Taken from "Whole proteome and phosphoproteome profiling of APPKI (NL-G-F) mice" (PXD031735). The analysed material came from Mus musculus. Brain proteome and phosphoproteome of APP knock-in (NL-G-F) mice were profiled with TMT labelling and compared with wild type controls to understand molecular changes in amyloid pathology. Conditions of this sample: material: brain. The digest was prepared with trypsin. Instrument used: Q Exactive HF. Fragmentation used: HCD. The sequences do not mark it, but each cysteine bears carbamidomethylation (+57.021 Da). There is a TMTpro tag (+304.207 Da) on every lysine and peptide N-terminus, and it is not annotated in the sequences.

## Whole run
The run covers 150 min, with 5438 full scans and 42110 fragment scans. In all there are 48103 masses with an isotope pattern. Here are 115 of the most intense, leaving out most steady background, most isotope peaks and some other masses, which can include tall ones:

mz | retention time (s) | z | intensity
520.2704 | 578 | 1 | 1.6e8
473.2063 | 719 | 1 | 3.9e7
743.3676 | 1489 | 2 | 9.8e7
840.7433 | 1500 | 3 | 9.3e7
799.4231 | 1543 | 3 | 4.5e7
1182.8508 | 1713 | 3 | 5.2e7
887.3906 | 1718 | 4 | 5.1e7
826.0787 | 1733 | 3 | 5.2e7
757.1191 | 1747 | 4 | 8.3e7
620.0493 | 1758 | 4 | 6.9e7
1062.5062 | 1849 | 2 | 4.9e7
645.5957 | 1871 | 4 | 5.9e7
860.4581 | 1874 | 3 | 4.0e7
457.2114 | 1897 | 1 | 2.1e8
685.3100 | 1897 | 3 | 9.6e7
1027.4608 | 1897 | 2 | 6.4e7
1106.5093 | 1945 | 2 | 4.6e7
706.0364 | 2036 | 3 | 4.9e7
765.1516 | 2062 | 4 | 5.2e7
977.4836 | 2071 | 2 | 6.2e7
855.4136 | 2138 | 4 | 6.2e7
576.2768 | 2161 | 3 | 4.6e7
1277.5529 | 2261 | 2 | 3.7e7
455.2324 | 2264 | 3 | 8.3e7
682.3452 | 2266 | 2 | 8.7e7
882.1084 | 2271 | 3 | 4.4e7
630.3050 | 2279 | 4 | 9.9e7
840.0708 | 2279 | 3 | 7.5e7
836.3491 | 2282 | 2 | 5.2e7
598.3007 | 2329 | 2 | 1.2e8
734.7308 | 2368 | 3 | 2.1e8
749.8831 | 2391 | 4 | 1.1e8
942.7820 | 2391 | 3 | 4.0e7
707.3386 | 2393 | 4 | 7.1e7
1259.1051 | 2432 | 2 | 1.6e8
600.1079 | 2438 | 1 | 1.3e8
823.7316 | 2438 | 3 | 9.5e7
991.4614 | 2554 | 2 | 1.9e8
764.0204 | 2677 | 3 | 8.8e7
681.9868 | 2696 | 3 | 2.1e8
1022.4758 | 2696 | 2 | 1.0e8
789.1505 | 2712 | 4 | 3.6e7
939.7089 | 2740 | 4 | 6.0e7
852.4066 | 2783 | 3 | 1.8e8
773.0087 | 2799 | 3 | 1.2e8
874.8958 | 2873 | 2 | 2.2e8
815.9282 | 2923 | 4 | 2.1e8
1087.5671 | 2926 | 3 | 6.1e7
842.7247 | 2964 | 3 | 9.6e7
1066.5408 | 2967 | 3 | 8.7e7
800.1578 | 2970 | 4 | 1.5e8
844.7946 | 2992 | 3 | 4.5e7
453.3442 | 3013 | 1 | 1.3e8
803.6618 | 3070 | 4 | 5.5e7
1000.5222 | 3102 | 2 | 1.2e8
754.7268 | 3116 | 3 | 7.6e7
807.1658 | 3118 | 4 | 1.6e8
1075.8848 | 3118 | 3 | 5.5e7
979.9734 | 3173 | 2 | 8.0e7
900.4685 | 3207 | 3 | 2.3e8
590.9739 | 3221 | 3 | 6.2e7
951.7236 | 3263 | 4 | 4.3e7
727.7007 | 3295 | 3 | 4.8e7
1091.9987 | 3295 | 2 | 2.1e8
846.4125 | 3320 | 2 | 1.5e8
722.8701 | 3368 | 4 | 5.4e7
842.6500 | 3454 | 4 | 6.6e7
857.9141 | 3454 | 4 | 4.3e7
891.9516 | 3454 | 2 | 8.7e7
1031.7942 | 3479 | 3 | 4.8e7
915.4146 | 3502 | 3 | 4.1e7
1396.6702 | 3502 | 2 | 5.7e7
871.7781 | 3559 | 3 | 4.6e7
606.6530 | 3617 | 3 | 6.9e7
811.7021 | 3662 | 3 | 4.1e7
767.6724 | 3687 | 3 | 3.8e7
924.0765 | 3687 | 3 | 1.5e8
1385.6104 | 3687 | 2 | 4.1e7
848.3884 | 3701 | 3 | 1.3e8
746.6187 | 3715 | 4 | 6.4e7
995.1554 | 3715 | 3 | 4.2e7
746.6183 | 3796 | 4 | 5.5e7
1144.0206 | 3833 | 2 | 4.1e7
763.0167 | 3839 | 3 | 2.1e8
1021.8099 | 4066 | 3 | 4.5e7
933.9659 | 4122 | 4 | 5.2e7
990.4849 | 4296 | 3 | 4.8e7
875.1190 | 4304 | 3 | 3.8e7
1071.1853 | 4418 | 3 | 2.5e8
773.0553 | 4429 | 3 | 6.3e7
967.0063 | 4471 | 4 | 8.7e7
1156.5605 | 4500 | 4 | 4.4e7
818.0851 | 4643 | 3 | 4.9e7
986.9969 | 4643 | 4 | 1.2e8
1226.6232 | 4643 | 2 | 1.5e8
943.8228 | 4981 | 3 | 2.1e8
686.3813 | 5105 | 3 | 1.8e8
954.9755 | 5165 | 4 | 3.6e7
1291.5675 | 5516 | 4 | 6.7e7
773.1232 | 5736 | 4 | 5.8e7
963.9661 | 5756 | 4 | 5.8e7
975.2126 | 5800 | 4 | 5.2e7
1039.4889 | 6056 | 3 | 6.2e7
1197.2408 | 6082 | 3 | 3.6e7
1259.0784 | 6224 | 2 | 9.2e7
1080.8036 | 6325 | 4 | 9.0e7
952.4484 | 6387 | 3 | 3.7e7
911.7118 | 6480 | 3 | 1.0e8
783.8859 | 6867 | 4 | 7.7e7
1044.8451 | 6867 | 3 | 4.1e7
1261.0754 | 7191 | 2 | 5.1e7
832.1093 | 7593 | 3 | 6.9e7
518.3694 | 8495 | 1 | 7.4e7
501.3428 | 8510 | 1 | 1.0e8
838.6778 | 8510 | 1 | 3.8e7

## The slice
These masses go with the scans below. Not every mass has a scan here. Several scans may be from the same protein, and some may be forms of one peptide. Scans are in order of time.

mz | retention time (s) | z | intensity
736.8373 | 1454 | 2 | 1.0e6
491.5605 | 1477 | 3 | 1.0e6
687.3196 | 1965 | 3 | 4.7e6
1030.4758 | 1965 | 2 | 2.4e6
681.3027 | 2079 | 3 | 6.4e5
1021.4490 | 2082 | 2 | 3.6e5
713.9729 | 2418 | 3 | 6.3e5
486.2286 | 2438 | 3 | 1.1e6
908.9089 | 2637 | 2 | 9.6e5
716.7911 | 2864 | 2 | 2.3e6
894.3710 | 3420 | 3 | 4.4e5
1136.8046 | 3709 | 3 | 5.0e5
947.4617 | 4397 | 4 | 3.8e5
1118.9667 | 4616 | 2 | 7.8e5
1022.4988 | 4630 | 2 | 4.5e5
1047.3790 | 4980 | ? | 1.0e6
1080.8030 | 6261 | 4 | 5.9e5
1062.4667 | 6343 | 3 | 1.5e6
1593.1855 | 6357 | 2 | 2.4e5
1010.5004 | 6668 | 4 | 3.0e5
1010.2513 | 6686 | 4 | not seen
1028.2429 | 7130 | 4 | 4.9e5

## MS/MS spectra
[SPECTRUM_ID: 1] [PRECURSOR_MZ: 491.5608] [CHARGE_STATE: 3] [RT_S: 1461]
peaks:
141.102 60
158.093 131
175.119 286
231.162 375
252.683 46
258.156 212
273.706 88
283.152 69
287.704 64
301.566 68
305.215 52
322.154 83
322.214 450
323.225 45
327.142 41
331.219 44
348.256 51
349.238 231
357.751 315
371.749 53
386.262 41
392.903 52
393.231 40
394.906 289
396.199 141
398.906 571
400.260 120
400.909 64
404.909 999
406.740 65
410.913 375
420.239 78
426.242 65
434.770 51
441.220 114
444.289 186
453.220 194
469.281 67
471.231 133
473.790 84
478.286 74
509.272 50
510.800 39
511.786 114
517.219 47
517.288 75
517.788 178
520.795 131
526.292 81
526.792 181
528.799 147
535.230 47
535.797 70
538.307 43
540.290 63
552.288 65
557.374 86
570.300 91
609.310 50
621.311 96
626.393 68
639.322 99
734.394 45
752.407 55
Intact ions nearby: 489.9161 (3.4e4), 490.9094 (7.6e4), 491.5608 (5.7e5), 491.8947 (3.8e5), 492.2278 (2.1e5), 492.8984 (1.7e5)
Putative IDs:
* RLS[+79.9663]VGS[+79.9663]SM[+15.9949]R, 50%
* RLS[+79.9663]VGSS[+79.9663]M[+15.9949]R, 45%
Peak annotations, assuming the first: 175.119: y1 | 322.154: y2 | 231.162: b1++ | 287.704: b2++ | 158.093: y1-NH3 | 258.156: y2-CH4SO | 535.230: y5-H3PO4 | 557.374: b2-NH3 | 322.214: b3-H3PO4++ | 371.749: b4-H3PO4++ | 400.260: b5-H3PO4++ | 305.215: whole tag

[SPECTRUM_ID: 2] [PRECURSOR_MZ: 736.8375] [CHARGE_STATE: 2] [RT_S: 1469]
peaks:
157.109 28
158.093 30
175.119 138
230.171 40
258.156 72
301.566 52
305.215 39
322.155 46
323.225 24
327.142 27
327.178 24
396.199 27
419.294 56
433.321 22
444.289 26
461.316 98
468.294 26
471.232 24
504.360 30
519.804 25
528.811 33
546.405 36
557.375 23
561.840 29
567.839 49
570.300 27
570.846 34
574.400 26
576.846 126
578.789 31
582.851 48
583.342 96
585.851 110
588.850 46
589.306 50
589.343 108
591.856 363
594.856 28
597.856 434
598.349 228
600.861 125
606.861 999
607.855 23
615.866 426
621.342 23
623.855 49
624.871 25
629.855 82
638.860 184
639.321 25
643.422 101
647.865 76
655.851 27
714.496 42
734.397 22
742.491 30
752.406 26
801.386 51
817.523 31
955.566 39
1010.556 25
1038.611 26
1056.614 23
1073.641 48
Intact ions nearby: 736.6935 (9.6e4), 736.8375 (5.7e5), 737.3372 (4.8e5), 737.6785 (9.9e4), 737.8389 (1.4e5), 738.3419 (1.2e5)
Putative IDs:
* RLSVGS[+79.9663]S[+79.9663]M[+15.9949]R, 40%
* RLS[+79.9663]VGSS[+79.9663]M[+15.9949]R, 25%
* RLS[+79.9663]VGS[+79.9663]SM[+15.9949]R, 25%
Peak annotations, assuming the first: 175.119: y1 | 322.155: y2 | 461.316: b1 | 574.400: b2 | 817.523: b5 | 157.109: y1-H2O | 158.093: y1-NH3 | 258.156: y2-CH4SO | 557.375: b2-NH3 | 643.422: b3-H2O | 742.491: b4-H2O | 433.321: a1 | 546.405: a2 | 305.215: whole tag

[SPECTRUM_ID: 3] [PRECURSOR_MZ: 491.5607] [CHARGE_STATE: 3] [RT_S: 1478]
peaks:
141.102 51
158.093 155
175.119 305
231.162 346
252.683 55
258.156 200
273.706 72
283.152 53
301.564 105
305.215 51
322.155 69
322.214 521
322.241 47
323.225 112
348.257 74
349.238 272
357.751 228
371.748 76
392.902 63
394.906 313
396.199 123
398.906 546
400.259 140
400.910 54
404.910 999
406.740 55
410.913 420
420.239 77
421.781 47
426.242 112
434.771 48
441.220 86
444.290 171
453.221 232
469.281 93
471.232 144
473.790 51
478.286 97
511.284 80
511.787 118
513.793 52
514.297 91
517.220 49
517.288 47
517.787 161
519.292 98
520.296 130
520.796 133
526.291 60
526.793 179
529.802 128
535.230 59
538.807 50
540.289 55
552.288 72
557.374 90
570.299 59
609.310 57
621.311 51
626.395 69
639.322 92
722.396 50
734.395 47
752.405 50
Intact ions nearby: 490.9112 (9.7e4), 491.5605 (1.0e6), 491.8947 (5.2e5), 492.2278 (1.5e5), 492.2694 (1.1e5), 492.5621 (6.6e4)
Putative IDs:
* RLS[+79.9663]VGSS[+79.9663]M[+15.9949]R, 50%
* RLS[+79.9663]VGS[+79.9663]SM[+15.9949]R, 45%
Peak annotations, assuming the first: 175.119: y1 | 322.155: y2 | 231.162: b1++ | 158.093: y1-NH3 | 258.156: y2-CH4SO | 535.230: y5-H3PO4 | 557.374: b2-NH3 | 322.214: b3-H3PO4++ | 371.748: b4-H3PO4++ | 400.259: b5-H3PO4++ | 305.215: whole tag

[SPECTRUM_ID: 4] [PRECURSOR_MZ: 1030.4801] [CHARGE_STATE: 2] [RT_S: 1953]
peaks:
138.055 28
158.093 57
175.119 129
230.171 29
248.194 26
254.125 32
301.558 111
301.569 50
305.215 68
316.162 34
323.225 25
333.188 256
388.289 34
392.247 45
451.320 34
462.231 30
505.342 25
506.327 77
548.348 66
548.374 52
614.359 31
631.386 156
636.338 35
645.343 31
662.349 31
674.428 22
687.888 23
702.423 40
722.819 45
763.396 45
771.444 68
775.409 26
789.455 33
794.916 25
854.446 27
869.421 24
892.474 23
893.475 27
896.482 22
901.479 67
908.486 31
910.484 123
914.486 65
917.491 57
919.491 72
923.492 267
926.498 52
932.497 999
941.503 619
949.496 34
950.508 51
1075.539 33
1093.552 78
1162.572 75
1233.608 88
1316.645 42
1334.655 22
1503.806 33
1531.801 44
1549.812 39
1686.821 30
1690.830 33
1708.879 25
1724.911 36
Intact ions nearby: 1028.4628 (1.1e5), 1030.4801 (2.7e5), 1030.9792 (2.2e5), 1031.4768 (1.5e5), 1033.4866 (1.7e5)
Putative IDs:
* SRT[+79.9663]AS[+79.9663]GSSVTSLEGTR, 40%
* SRT[+79.9663]ASGS[+79.9663]SVTSLEGTR, 35%
* S[+79.9663]RTAS[+79.9663]GSSVTSLEGTR, 5%
* other, 20%
Peak annotations, assuming the first: 175.119: y1 | 333.188: y3 | 462.231: y4 | 662.349: y6 | 763.396: y7 | 949.496: y9 | 1093.552: y11 | 392.247: b1 | 548.348: b2 | 158.093: y1-NH3 | 316.162: y3-NH3 | 1075.539: y11-H2O | 1162.572: y12-H3PO4 | 1233.608: y13-H3PO4 | 631.386: b3-H3PO4 | 702.423: b4-H3PO4 | 869.421: b5-H3PO4 | 305.215: whole tag

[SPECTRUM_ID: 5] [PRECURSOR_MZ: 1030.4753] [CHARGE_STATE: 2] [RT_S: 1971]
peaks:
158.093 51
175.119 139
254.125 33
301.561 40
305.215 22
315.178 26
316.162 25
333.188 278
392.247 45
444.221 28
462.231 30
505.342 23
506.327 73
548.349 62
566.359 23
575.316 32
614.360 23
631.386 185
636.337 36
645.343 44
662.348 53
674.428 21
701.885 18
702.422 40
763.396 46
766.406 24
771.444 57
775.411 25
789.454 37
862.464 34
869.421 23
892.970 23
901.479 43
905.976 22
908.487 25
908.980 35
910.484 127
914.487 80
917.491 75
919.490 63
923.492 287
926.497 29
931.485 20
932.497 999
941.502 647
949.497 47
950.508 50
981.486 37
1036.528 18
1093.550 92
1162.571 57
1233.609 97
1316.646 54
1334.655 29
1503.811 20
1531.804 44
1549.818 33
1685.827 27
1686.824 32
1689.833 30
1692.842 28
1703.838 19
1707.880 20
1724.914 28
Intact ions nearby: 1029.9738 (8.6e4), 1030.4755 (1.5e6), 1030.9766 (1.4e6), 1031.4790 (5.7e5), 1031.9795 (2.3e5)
Putative IDs:
* SRT[+79.9663]AS[+79.9663]GSSVTSLEGTR, 85%
* S[+79.9663]RTAS[+79.9663]GSSVTSLEGTR, 10%
Peak annotations, assuming the first: 175.119: y1 | 333.188: y3 | 462.231: y4 | 575.316: y5 | 662.348: y6 | 763.396: y7 | 862.464: y8 | 949.497: y9 | 1036.528: y10 | 1093.550: y11 | 392.247: b1 | 548.349: b2 | 158.093: y1-NH3 | 315.178: y3-H2O | 316.162: y3-NH3 | 444.221: y4-H2O | 931.485: y9-H2O | 1162.571: y12-H3PO4 | 1233.609: y13-H3PO4 | 631.386: b3-H3PO4 | 702.422: b4-H3PO4 | 869.421: b5-H3PO4 | 981.486: precursor-H3PO4++ | 305.215: whole tag | 950.508: y9 13C

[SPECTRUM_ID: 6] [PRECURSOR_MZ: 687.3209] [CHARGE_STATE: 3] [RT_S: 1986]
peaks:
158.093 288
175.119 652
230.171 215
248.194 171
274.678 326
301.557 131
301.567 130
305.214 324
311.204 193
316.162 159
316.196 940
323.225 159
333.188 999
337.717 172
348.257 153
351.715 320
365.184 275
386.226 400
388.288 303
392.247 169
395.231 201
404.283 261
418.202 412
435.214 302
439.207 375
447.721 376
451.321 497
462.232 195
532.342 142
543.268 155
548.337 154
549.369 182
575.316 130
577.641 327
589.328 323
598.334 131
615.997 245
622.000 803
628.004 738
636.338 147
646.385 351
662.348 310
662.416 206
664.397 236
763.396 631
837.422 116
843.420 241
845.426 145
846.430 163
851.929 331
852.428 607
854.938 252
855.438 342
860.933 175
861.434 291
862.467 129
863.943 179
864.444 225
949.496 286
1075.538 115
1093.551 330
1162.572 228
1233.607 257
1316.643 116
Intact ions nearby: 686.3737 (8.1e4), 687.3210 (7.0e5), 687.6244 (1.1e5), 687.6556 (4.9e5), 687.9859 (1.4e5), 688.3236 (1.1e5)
Same neutral mass as scan 5, at another charge and at about the same time. Shared peaks include that scan's y3, y4, y5, y6, y7, y8, y9 and y11.
Putative IDs:
* SRT[+79.9663]AS[+79.9663]GSSVTSLEGTR, 80%
* SRT[+79.9663]ASGS[+79.9663]SVTSLEGTR, 15%
Peak annotations, assuming the first: 175.119: y1 | 333.188: y3 | 462.232: y4 | 575.316: y5 | 662.348: y6 | 763.396: y7 | 862.467: y8 | 949.496: y9 | 1093.551: y11 | 392.247: b1 | 274.678: b2++ | 365.184: b3++ | 158.093: y1-NH3 | 316.162: y3-NH3 | 1075.538: y11-H2O | 1162.572: y12-H3PO4 | 1233.607: y13-H3PO4 | 316.196: b3-H3PO4++ | 351.715: b4-H3PO4++ | 435.214: b5-H3PO4++ | 305.214: whole tag

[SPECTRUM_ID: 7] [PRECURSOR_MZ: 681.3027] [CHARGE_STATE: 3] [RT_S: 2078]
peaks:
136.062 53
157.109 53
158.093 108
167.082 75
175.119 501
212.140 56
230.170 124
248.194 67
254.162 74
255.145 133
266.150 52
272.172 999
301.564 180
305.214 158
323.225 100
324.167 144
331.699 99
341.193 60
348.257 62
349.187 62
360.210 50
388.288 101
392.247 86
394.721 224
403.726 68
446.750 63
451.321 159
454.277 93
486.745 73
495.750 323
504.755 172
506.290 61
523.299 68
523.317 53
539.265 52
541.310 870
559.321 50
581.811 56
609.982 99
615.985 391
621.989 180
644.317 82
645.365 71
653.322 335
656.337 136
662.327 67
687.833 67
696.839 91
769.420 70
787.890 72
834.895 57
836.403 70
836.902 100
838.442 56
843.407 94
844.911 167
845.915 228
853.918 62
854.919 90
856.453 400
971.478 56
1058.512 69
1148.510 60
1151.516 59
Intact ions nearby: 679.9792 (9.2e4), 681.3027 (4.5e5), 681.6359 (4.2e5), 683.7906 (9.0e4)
Putative IDs:
* SNRGS[+79.9663]SDSLDSLS[+79.9663]PR, 95%
Peak annotations: 175.119: y1 | 272.172: y2 | 392.247: b1 | 506.290: b2 | 331.699: b3++ | 360.210: b4++ | 157.109: y1-H2O | 158.093: y1-NH3 | 254.162: y2-H2O | 255.145: y2-NH3 | 341.193: y3-H3PO4 | 454.277: y4-H3PO4 | 541.310: y5-H3PO4 | 656.337: y6-H3PO4 | 769.420: y7-H3PO4 | 856.453: y8-H3PO4 | 971.478: y9-H3PO4 | 1058.512: y10-H3PO4 | 645.365: b3-NH3 | 394.721: b5-H3PO4++ | 495.750: b7-H3PO4++ | 539.265: b8-H3PO4++ | 653.322: b10-H3PO4++ | 696.839: b11-H3PO4++ | 305.214: whole tag

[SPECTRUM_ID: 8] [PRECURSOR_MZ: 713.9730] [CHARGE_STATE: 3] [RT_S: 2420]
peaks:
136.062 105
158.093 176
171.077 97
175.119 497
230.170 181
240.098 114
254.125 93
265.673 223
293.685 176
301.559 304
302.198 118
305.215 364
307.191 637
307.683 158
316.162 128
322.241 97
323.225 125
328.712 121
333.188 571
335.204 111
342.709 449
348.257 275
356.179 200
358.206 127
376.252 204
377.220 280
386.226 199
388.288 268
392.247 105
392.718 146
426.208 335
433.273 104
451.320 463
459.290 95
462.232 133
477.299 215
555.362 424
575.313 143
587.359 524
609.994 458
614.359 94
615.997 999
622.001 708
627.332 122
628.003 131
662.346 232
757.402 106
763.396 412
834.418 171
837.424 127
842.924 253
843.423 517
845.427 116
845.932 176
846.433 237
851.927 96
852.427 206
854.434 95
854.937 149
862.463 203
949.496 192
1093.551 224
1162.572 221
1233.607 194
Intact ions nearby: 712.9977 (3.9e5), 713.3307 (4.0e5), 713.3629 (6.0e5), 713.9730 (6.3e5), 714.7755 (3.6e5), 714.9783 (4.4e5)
Compared with scan 5, the neutral mass is about 79.96 Da heavier. Shared peaks include that scan's y3, y4, y5, y6, y7, y8, y9 and y11.
Putative IDs:
* S[+79.9663]RT[+79.9663]AS[+79.9663]GSSVTSLEGTR, 85%
* S[+79.9663]RT[+79.9663]ASGS[+79.9663]SVTSLEGTR, 5%
Peak annotations, assuming the first: 175.119: y1 | 333.188: y3 | 462.232: y4 | 575.313: y5 | 662.346: y6 | 763.396: y7 | 862.463: y8 | 949.496: y9 | 1093.551: y11 | 158.093: y1-NH3 | 316.162: y3-NH3 | 1162.572: y12-H3PO4 | 1233.607: y13-H3PO4 | 265.673: b2-H3PO4++ | 356.179: b3-H3PO4++ | 305.215: whole tag

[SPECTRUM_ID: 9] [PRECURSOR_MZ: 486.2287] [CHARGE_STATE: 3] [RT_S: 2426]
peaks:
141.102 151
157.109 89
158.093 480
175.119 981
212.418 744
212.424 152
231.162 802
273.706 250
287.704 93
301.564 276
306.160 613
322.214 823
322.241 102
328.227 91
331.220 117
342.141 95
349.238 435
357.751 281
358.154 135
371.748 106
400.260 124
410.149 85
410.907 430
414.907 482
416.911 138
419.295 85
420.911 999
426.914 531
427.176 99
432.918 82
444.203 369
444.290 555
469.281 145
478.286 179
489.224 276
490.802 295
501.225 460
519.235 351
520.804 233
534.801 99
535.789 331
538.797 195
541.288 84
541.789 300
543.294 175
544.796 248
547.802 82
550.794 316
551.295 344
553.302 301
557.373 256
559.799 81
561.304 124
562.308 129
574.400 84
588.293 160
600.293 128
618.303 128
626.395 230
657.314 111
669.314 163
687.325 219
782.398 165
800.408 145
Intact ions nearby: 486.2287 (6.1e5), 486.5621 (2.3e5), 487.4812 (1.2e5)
Putative IDs:
* RLS[+79.9663]VGSS[+79.9663]MR, 75%
* RLS[+79.9663]VGS[+79.9663]SMR, 20%
Peak annotations, assuming the first: 175.119: y1 | 306.160: y2 | 231.162: b1++ | 574.400: b2 | 287.704: b2++ | 157.109: y1-H2O | 158.093: y1-NH3 | 519.235: y5-H3PO4 | 618.303: y6-H3PO4 | 557.373: b2-NH3 | 322.214: b3-H3PO4++ | 371.748: b4-H3PO4++ | 400.260: b5-H3PO4++

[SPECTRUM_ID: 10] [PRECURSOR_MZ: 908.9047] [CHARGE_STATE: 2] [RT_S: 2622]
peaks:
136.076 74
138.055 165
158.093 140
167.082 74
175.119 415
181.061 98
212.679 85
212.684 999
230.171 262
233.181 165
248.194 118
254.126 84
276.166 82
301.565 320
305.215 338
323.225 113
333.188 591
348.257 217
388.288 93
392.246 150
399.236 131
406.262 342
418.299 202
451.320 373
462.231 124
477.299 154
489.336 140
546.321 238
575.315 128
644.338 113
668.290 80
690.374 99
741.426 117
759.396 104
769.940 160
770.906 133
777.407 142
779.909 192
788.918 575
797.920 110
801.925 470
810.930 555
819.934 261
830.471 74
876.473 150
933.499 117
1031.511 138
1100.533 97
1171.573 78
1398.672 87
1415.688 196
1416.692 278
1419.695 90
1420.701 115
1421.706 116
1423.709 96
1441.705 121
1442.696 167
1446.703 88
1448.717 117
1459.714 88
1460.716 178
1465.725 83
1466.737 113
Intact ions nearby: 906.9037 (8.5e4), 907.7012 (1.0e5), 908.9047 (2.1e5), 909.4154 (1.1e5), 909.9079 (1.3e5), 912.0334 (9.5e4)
Relative to scan 5, this peptide measures about 243.14 Da lighter. The peaks in common include scan 5's y1, y3, y4 and y5.
Putative IDs:
* TAS[+79.9663]GSSVTS[+79.9663]LEGTR, 65%
* TASGS[+79.9663]SVTS[+79.9663]LEGTR, 15%
* TASGSS[+79.9663]VTS[+79.9663]LEGTR, 15%
Peak annotations, assuming the first: 175.119: y1 | 276.166: y2 | 333.188: y3 | 462.231: y4 | 575.315: y5 | 406.262: b1 | 477.299: b2 | 158.093: y1-NH3 | 644.338: y6-H3PO4 | 546.321: b3-H3PO4 | 690.374: b5-H3PO4 | 777.407: b6-H3PO4 | 876.473: b7-H3PO4 | 305.215: whole tag

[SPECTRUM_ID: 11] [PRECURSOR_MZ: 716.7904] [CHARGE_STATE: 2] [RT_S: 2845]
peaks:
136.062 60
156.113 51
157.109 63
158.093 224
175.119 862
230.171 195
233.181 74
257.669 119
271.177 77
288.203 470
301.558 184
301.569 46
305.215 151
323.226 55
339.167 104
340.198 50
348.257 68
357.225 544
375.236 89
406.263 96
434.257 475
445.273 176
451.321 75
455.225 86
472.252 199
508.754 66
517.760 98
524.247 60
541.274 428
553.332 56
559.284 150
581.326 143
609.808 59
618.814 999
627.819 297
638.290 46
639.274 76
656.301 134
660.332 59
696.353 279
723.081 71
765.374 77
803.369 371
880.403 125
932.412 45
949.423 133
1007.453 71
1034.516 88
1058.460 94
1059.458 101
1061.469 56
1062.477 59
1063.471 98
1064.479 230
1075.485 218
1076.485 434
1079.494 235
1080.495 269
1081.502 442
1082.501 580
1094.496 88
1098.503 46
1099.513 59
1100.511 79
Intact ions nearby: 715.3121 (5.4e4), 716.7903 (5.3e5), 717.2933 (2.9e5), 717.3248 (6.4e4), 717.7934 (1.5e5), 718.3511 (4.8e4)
Putative IDs:
* EFDS[+79.9663]DS[+79.9663]LR, 99%
Peak annotations: 175.119: y1 | 288.203: y2 | 434.257: b1 | 581.326: b2 | 696.353: b3 | 157.109: y1-H2O | 158.093: y1-NH3 | 271.177: y2-NH3 | 357.225: y3-H3PO4 | 472.252: y4-H3PO4 | 765.374: b4-H3PO4 | 880.403: b5-H3PO4 | 406.263: a1 | 553.332: a2 | 305.215: whole tag

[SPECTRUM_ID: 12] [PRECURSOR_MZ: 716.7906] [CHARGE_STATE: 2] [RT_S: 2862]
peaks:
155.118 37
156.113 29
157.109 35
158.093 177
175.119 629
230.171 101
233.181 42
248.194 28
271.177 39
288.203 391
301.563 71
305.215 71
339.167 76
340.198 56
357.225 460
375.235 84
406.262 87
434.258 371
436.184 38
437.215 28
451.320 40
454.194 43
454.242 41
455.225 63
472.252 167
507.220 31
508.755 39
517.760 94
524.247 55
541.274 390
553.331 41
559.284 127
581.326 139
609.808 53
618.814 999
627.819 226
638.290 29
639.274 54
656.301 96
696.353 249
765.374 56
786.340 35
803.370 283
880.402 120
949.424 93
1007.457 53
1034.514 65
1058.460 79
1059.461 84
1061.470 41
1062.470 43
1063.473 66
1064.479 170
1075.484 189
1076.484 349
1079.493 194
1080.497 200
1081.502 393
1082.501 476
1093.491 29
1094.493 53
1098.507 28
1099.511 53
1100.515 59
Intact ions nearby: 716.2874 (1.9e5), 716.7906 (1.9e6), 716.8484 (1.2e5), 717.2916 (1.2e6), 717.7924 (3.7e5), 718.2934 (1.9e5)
The same precursor as scan 11 and at about the same time. Recurring here: that scan's b1, b2, b3, y1 and y2.
Putative IDs:
* EFDS[+79.9663]DS[+79.9663]LR, 99%
Peak annotations: 175.119: y1 | 288.203: y2 | 434.258: b1 | 581.326: b2 | 696.353: b3 | 157.109: y1-H2O | 158.093: y1-NH3 | 271.177: y2-NH3 | 357.225: y3-H3PO4 | 472.252: y4-H3PO4 | 765.374: b4-H3PO4 | 880.402: b5-H3PO4 | 406.262: a1 | 553.331: a2 | 305.215: whole tag

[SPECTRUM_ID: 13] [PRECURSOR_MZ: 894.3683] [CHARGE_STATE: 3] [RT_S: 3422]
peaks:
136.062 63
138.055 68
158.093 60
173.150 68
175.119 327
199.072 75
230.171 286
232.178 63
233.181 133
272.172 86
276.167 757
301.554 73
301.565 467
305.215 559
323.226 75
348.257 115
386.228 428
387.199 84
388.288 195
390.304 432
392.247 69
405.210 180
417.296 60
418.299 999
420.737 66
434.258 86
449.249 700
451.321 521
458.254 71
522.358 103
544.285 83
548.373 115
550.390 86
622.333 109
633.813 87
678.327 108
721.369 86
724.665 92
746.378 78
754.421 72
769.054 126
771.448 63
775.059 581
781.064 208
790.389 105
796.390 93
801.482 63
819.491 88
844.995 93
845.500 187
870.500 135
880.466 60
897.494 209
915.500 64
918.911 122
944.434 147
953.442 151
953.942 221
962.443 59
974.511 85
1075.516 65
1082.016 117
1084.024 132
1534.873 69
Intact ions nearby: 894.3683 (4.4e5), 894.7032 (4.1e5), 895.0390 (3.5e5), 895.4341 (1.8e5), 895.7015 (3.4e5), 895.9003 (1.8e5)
Putative IDs:
* LPS[+79.9663]SSSEM[+15.9949]GS[+79.9663]QDGS[+79.9663]PLRETR, 30%
* LPSS[+79.9663]SSEM[+15.9949]GS[+79.9663]QDGS[+79.9663]PLRETR, 15%
* LPSSS[+79.9663]SEM[+15.9949]GS[+79.9663]QDGS[+79.9663]PLRETR, 10%
* LPSSSS[+79.9663]EM[+15.9949]GS[+79.9663]QDGS[+79.9663]PLRETR, 5%
* other, 40%
Peak annotations, assuming the first: 175.119: y1 | 276.167: y2 | 405.210: y3 | 771.448: y6 | 386.228: y6++ | 418.299: b1 | 158.093: y1-NH3 | 387.199: y3-H2O | 544.285: y4-NH3 | 754.421: y6-NH3 | 420.737: y7-H3PO4++ | 897.494: y8-H3PO4 | 449.249: y8-H3PO4++ | 974.511: b7-H3PO4 | 390.304: a1 | 305.215: whole tag

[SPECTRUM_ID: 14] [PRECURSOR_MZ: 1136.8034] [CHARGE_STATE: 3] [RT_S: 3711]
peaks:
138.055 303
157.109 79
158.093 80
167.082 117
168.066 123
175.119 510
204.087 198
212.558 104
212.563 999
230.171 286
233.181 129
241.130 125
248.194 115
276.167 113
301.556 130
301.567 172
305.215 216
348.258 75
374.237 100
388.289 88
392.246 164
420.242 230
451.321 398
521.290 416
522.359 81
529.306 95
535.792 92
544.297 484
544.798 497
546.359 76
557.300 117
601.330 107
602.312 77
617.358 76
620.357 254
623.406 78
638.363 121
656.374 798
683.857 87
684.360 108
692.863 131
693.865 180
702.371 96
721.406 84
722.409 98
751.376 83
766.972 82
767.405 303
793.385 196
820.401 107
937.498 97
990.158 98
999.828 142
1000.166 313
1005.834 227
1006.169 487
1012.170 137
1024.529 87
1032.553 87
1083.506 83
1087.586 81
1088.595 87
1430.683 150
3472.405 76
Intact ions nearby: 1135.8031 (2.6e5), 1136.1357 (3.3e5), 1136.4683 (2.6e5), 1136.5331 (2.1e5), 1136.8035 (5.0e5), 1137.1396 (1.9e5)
Putative IDs: no confident match

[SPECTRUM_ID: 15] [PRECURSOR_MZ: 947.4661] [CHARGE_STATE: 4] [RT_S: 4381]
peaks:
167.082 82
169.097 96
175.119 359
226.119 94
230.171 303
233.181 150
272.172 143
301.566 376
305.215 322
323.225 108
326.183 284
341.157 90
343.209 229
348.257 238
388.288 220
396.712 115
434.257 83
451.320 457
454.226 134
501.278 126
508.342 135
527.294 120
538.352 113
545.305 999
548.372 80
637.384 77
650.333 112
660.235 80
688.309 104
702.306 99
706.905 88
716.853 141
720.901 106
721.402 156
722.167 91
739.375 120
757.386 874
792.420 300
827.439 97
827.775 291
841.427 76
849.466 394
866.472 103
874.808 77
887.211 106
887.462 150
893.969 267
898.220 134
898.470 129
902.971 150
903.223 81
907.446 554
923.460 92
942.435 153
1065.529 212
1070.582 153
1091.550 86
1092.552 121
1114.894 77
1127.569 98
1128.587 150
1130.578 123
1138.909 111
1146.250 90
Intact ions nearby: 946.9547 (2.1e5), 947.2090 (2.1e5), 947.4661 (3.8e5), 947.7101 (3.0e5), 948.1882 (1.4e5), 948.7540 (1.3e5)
Putative IDs:
* SREDDTKPFGLAVDDRS[+79.9663]PATT[+79.9663]PDTTPAR as its M+2 isotope, 65%
* SREDDTKPFGLAVDDRSPAT[+79.9663]T[+79.9663]PDTTPAR as its M+2 isotope, 15%
* SREDDTKPFGLAVDDRS[+79.9663]PAT[+79.9663]TPDTTPAR as its M+2 isotope, 5%
Peak annotations, assuming the first: 175.119: y1 | 343.209: y3 | 545.305: y5 | 757.386: y7 | 792.420: b4 | 396.712: b4++ | 907.446: b5 | 454.226: b5++ | 720.901: b7++ | 1070.582: b14++ | 326.183: y3-NH3 | 527.294: y5-H2O | 739.375: y7-H2O | 305.215: whole tag | 721.402: b7++ 13C

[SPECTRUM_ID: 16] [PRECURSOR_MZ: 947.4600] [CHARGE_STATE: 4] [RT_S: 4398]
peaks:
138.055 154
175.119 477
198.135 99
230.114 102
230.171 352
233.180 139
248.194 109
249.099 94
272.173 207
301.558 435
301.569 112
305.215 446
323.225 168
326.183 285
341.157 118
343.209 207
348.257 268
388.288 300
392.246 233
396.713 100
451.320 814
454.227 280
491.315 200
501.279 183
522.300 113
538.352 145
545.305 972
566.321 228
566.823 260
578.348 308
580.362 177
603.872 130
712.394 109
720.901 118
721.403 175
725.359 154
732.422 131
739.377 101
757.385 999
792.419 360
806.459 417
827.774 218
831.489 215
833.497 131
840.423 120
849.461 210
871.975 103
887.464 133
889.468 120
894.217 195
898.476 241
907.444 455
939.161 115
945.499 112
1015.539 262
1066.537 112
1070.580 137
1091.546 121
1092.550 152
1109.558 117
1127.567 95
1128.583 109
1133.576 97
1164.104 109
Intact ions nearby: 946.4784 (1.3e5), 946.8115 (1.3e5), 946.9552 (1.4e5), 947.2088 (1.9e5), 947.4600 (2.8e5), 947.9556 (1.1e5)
Putative IDs:
* SREDDTKPFGLAVDDRS[+79.9663]PATT[+79.9663]PDTTPAR as its M+2 isotope, 85%
* other, 15%
Peak annotations: 175.119: y1 | 343.209: y3 | 545.305: y5 | 757.385: y7 | 392.246: b1 | 792.419: b4 | 396.713: b4++ | 907.444: b5 | 454.227: b5++ | 720.901: b7++ | 1070.580: b14++ | 326.183: y3-NH3 | 739.377: y7-H2O | 840.423: y8-H3PO4 | 1109.558: y11-H3PO4 | 712.394: b7-NH3++ | 305.215: whole tag | 721.403: b7++ 13C

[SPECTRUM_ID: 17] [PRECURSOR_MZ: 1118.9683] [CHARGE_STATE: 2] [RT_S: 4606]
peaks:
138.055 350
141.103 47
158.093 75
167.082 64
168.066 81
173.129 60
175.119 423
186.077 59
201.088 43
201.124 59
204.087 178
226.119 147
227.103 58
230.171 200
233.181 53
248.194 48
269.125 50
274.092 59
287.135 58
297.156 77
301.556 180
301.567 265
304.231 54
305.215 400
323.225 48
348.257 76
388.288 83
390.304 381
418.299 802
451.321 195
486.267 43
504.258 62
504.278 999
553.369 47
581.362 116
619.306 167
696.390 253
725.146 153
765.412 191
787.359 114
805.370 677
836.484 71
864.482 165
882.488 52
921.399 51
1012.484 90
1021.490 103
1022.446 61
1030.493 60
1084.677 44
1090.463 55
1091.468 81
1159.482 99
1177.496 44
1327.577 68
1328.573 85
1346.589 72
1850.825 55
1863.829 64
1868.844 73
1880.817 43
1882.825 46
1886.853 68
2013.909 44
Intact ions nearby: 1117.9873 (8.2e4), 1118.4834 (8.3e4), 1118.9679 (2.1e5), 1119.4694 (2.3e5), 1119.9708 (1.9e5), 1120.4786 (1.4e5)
Putative IDs:
* LYDS[+79.9663]VSS[+79.9663]TDGEDSLER, 50%
* LYDS[+79.9663]VSST[+79.9663]DGEDSLER, 20%
* LYDS[+79.9663]VS[+79.9663]STDGEDSLER, 10%
* LYDSVS[+79.9663]S[+79.9663]TDGEDSLER, 10%
Peak annotations, assuming the first: 175.119: y1 | 504.278: y4 | 619.306: y5 | 805.370: y7 | 418.299: b1 | 581.362: b2 | 696.390: b3 | 158.093: y1-NH3 | 287.135: y2-NH3 | 486.267: y4-H2O | 787.359: y7-H2O | 1090.463: y10-H3PO4 | 1177.496: y11-H3PO4 | 765.412: b4-H3PO4 | 864.482: b5-H3PO4 | 390.304: a1 | 553.369: a2 | 173.129: SL-CO internal | 201.124: SL internal | 305.215: whole tag

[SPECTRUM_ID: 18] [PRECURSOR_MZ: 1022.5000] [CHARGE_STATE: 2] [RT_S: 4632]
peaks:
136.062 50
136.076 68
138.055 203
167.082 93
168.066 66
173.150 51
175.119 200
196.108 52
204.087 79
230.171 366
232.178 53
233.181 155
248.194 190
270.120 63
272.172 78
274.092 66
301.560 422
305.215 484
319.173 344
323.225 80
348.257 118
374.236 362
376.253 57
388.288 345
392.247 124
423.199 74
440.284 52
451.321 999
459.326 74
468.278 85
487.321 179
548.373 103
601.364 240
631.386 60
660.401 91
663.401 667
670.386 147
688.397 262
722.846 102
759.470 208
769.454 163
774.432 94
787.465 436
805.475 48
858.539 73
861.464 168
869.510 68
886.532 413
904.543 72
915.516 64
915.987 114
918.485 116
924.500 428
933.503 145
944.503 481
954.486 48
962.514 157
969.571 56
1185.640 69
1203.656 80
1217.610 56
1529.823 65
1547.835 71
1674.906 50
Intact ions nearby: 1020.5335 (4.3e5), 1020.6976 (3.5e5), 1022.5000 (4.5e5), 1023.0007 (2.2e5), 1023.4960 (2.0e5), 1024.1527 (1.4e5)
Putative IDs:
* S[+79.9663]LNSVVTS[+79.9663]EPDK, 75%
* SLNS[+79.9663]VVTS[+79.9663]EPDK, 15%
Peak annotations, assuming the first: 451.321: y1 | 663.401: y3 | 774.432: y4-H2O | 861.464: y5-H3PO4 | 962.514: y6-H3PO4 | 487.321: b2-H3PO4 | 601.364: b3-H3PO4 | 688.397: b4-H3PO4 | 787.465: b5-H3PO4 | 886.532: b6-H3PO4 | 305.215: whole tag

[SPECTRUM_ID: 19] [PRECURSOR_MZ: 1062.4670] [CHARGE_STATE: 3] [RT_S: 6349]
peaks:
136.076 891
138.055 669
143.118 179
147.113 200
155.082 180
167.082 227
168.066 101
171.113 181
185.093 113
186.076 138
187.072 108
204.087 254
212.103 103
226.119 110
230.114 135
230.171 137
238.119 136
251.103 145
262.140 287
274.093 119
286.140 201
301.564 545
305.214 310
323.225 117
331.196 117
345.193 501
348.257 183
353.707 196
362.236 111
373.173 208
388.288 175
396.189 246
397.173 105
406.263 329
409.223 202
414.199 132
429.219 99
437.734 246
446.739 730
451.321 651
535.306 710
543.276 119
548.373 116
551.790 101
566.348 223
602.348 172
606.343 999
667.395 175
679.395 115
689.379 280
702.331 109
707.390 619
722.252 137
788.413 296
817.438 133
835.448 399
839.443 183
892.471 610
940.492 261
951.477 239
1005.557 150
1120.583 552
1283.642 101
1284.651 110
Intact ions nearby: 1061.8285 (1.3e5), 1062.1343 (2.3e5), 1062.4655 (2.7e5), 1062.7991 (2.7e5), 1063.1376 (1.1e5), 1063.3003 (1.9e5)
Putative IDs:
* LS[+79.9663]DGEYIS[+79.9663]DGEEGEDAITGDTDK as its M+1 isotope, 65%
* LS[+79.9663]DGEY[+79.9663]ISDGEEGEDAITGDTDK as its M+1 isotope, 25%
Peak annotations, assuming the first: 451.321: y1 | 566.348: y2 | 667.395: y3 | 839.443: y5 | 940.492: y6 | 602.348: b3-H3PO4 | 788.413: b5-H3PO4 | 951.477: b6-H3PO4 | 136.076: Imm-Y | 305.214: whole tag

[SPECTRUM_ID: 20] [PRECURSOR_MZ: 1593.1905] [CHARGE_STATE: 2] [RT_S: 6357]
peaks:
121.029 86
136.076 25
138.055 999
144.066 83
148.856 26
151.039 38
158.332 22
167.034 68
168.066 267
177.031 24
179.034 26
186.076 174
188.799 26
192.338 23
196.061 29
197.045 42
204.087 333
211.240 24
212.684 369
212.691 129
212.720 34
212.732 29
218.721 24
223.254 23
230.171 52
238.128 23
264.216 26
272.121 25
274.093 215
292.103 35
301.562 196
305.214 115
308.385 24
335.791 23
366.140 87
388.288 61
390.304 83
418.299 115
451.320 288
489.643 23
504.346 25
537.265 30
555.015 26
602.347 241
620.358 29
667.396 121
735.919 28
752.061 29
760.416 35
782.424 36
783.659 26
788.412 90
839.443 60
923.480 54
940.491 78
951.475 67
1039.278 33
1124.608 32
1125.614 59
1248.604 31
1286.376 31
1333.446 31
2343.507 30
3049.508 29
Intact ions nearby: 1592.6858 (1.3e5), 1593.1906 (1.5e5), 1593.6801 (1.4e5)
Putative IDs:
* LS[+79.9663]DGEYIS[+79.9663]DGEEGEDAITGDTDK as its M+1 isotope, 90%
Peak annotations: 451.320: y1 | 667.396: y3 | 782.424: y4 | 839.443: y5 | 940.491: y6 | 1124.608: y8 | 418.299: b1 | 602.347: b3-H3PO4 | 788.412: b5-H3PO4 | 951.475: b6-H3PO4 | 390.304: a1 | 136.076: Imm-Y | 305.214: whole tag | 1125.614: y8 13C

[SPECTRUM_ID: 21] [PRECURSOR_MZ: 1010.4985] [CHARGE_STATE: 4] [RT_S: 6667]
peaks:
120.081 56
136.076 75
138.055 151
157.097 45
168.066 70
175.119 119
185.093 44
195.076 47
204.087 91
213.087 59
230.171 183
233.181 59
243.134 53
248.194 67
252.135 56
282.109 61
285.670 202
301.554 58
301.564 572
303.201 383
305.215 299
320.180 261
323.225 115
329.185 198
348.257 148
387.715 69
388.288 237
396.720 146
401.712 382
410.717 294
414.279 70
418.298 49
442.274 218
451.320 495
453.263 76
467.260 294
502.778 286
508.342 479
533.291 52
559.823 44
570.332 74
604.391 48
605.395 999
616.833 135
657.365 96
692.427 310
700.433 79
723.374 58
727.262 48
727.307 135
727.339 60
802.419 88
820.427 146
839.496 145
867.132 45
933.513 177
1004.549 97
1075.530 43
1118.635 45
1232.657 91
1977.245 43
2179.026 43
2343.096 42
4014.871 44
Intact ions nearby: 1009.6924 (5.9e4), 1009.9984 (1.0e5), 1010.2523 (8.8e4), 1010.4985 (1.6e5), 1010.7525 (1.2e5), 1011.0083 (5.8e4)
Putative IDs:
* HQSYLALDETETS[+79.9663]PTKS[+79.9663]PDSLEFSPGK as its M+2 isotope, 25%
* HQSYLALDET[+79.9663]ETS[+79.9663]PTKSPDSLEFSPGK as its M+2 isotope, 10%
* HQSYLALDETET[+79.9663]S[+79.9663]PTKSPDSLEFSPGK as its M+2 isotope, 5%
* HQSYLALDET[+79.9663]ETSPTKS[+79.9663]PDSLEFSPGK as its M+2 isotope, 5%
* other, 55%
Peak annotations, assuming the first: 451.320: y1 | 508.342: y2 | 605.395: y3 | 303.201: y3++ | 692.427: y4 | 839.496: y5 | 442.274: b1 | 570.332: b2 | 285.670: b2++ | 657.365: b3 | 329.185: b3++ | 820.427: b4 | 410.717: b4++ | 933.513: b5 | 467.260: b5++ | 1004.549: b6 | 502.778: b6++ | 1232.657: b8 | 616.833: b8++ | 320.180: b3-H2O++ | 802.419: b4-H2O | 401.712: b4-H2O++ | 414.279: a1 | 157.097: SP-CO internal | 185.093: SP internal | 213.087: PD internal | 243.134: LE internal | 120.081: Imm-F | 136.076: Imm-Y | 305.215: whole tag

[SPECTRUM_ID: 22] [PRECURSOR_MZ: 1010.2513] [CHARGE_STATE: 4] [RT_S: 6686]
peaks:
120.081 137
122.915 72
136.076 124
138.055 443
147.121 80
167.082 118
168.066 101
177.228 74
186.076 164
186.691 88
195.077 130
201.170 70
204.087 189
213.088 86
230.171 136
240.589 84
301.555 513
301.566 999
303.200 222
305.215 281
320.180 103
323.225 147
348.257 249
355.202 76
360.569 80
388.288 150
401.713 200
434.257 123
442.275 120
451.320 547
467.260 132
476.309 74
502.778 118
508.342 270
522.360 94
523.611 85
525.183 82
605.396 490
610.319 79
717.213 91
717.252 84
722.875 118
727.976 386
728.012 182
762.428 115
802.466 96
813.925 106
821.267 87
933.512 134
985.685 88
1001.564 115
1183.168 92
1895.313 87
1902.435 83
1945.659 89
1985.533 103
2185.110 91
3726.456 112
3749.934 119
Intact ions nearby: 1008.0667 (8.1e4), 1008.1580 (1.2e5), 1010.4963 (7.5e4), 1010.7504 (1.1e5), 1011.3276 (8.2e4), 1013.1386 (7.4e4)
Putative IDs:
* HQSYLALDET[+79.9663]ETS[+79.9663]PTKSPDSLEFSPGK as its M+1 isotope, 25%
* HQSYLALDET[+79.9663]ETSPTKS[+79.9663]PDSLEFSPGK as its M+1 isotope, 15%
* HQSYLALDET[+79.9663]ETSPTKSPDSLEFS[+79.9663]PGK as its M+1 isotope, 10%
* HQSYLALDETETS[+79.9663]PTKS[+79.9663]PDSLEFSPGK as its M+1 isotope, 5%
* other, 45%
Peak annotations, assuming the first: 451.320: y1 | 508.342: y2 | 605.396: y3 | 303.200: y3++ | 442.275: b1 | 933.512: b5 | 467.260: b5++ | 502.778: b6++ | 320.180: b3-H2O++ | 401.713: b4-H2O++ | 722.875: b10-H3PO4++ | 120.081: Imm-F | 136.076: Imm-Y | 305.215: whole tag

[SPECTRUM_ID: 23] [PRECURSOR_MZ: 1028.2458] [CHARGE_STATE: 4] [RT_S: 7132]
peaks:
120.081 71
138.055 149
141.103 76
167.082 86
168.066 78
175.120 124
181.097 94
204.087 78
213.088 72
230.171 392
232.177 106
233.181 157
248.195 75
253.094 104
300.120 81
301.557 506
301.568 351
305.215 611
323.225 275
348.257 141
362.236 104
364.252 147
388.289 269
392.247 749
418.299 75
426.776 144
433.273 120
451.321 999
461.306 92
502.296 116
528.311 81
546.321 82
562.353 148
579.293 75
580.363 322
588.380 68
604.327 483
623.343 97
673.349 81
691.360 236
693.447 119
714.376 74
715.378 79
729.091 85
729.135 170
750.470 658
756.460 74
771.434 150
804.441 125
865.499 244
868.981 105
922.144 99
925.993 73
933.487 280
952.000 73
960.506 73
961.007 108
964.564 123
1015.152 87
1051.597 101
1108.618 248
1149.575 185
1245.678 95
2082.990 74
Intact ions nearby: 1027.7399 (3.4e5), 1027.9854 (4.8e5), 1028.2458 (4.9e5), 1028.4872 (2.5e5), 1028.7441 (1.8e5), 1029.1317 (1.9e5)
Putative IDs:
* SPDSLEFS[+79.9663]PGKDS[+79.9663]PSSDVFDHGSVDGLEK as its M+2 isotope, 60%
* SPDSLEFS[+79.9663]PGKDSPSS[+79.9663]DVFDHGSVDGLEK as its M+2 isotope, 20%
* SPDSLEFS[+79.9663]PGKDSPS[+79.9663]SDVFDHGSVDGLEK as its M+2 isotope, 15%
Peak annotations, assuming the first: 451.321: y1 | 580.363: y2 | 693.447: y3 | 750.470: y4 | 865.499: y5 | 964.564: y6 | 1051.597: y7 | 1108.618: y8 | 1245.678: y9 | 623.343: y9++ | 392.247: b1 | 604.327: b3 | 691.360: b4 | 804.441: b5 | 933.487: b6 | 562.353: y2-H2O | 673.349: b4-H2O | 1149.575: b8-H3PO4 | 925.993: b12-H3PO4++ | 364.252: a1 | 461.306: a2 | 213.088: PD internal | 253.094: DH internal | 300.120: PDS internal | 120.081: Imm-F | 305.215: whole tag

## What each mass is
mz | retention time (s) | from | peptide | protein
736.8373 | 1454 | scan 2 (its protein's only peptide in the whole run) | RLSVGS[+79.9663]S[+79.9663]M[+15.9949]R (site uncertain) | Slc43a2 (rests on one peptide)
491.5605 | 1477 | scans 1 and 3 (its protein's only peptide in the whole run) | RLS[+79.9663]VGS[+79.9663]SM[+15.9949]R (site uncertain) | Slc43a2 (rests on one peptide)
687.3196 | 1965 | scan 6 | SRT[+79.9663]AS[+79.9663]GSSVTSLEGTR (site uncertain) | Ndrg1
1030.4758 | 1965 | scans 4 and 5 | SRT[+79.9663]AS[+79.9663]GSSVTSLEGTR (site uncertain) | Ndrg1
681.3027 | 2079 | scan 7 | SNRGS[+79.9663]SDSLDSLS[+79.9663]PR | Ppp1r9a
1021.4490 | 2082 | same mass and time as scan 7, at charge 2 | SNRGS[+79.9663]SDSLDSLS[+79.9663]PR | Ppp1r9a
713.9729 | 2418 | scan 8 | S[+79.9663]RT[+79.9663]AS[+79.9663]GSSVTSLEGTR (site uncertain) | Ndrg1
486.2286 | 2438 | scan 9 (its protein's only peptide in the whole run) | RLS[+79.9663]VGSS[+79.9663]MR (site uncertain) | Slc43a2 (rests on one peptide)
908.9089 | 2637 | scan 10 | TAS[+79.9663]GSSVTS[+79.9663]LEGTR (site uncertain) | Ndrg1
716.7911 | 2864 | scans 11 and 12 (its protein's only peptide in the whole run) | EFDS[+79.9663]DS[+79.9663]LR | Ank3 (rests on one peptide)
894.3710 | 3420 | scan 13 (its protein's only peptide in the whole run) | LPS[+79.9663]SSSEM[+15.9949]GS[+79.9663]QDGS[+79.9663]PLRETR (only a guess) | Ggt7, if the peptide is right (rests on one peptide)
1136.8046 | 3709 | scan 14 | not assigned | -
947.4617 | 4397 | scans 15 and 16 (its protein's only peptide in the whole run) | SREDDTKPFGLAVDDRS[+79.9663]PATT[+79.9663]PDTTPAR as its M+2 isotope | Ank3 (rests on one peptide)
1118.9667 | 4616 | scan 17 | LYDS[+79.9663]VSS[+79.9663]TDGEDSLER (site uncertain) | Ppp1r9a
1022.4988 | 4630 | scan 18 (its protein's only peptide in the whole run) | S[+79.9663]LNSVVTS[+79.9663]EPDK (site uncertain) | Atp7a (rests on one peptide)
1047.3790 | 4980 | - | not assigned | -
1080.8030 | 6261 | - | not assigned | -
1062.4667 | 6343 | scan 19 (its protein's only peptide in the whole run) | LS[+79.9663]DGEYIS[+79.9663]DGEEGEDAITGDTDK as its M+1 isotope (site uncertain) | Ank3 (rests on one peptide)
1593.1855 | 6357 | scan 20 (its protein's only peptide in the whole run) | LS[+79.9663]DGEYIS[+79.9663]DGEEGEDAITGDTDK as its M+1 isotope | Ank3 (rests on one peptide)
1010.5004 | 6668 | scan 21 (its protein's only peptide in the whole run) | HQSYLALDETETS[+79.9663]PTKS[+79.9663]PDSLEFSPGK as its M+2 isotope (only a guess) | Ank3, if the peptide is right (rests on one peptide)
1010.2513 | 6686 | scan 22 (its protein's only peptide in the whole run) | HQSYLALDET[+79.9663]ETS[+79.9663]PTKSPDSLEFSPGK as its M+1 isotope (only a guess) | Ank3, if the peptide is right (rests on one peptide)
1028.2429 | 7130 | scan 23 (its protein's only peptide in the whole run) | SPDSLEFS[+79.9663]PGKDS[+79.9663]PSSDVFDHGSVDGLEK as its M+2 isotope (site uncertain) | Ank3 (rests on one peptide)

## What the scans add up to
- Scans 5, 6, 8 and 10: 2 peptides of Protein NDRG1 (Ndrg1, Q62433). These scans cover residues 326-341 of its 394 residues. Scan 4 may belong here too.
- Scans 7 and 17: 2 peptides of Neurabin-1 (Ppp1r9a, H3BJD6). These scans cover residues 180-194 and 904-919 of its 1292 residues.
- Scans 11, 12, 15, 16, 19, 20 and 23: 4 peptides of 480-kDa ankyrinG (Ank3, W6PPR4). These scans cover residues 860-882, 954-961, 3034-3062 and 3532-3559 of its 4332 residues. Scans 21 and 22 may belong here too.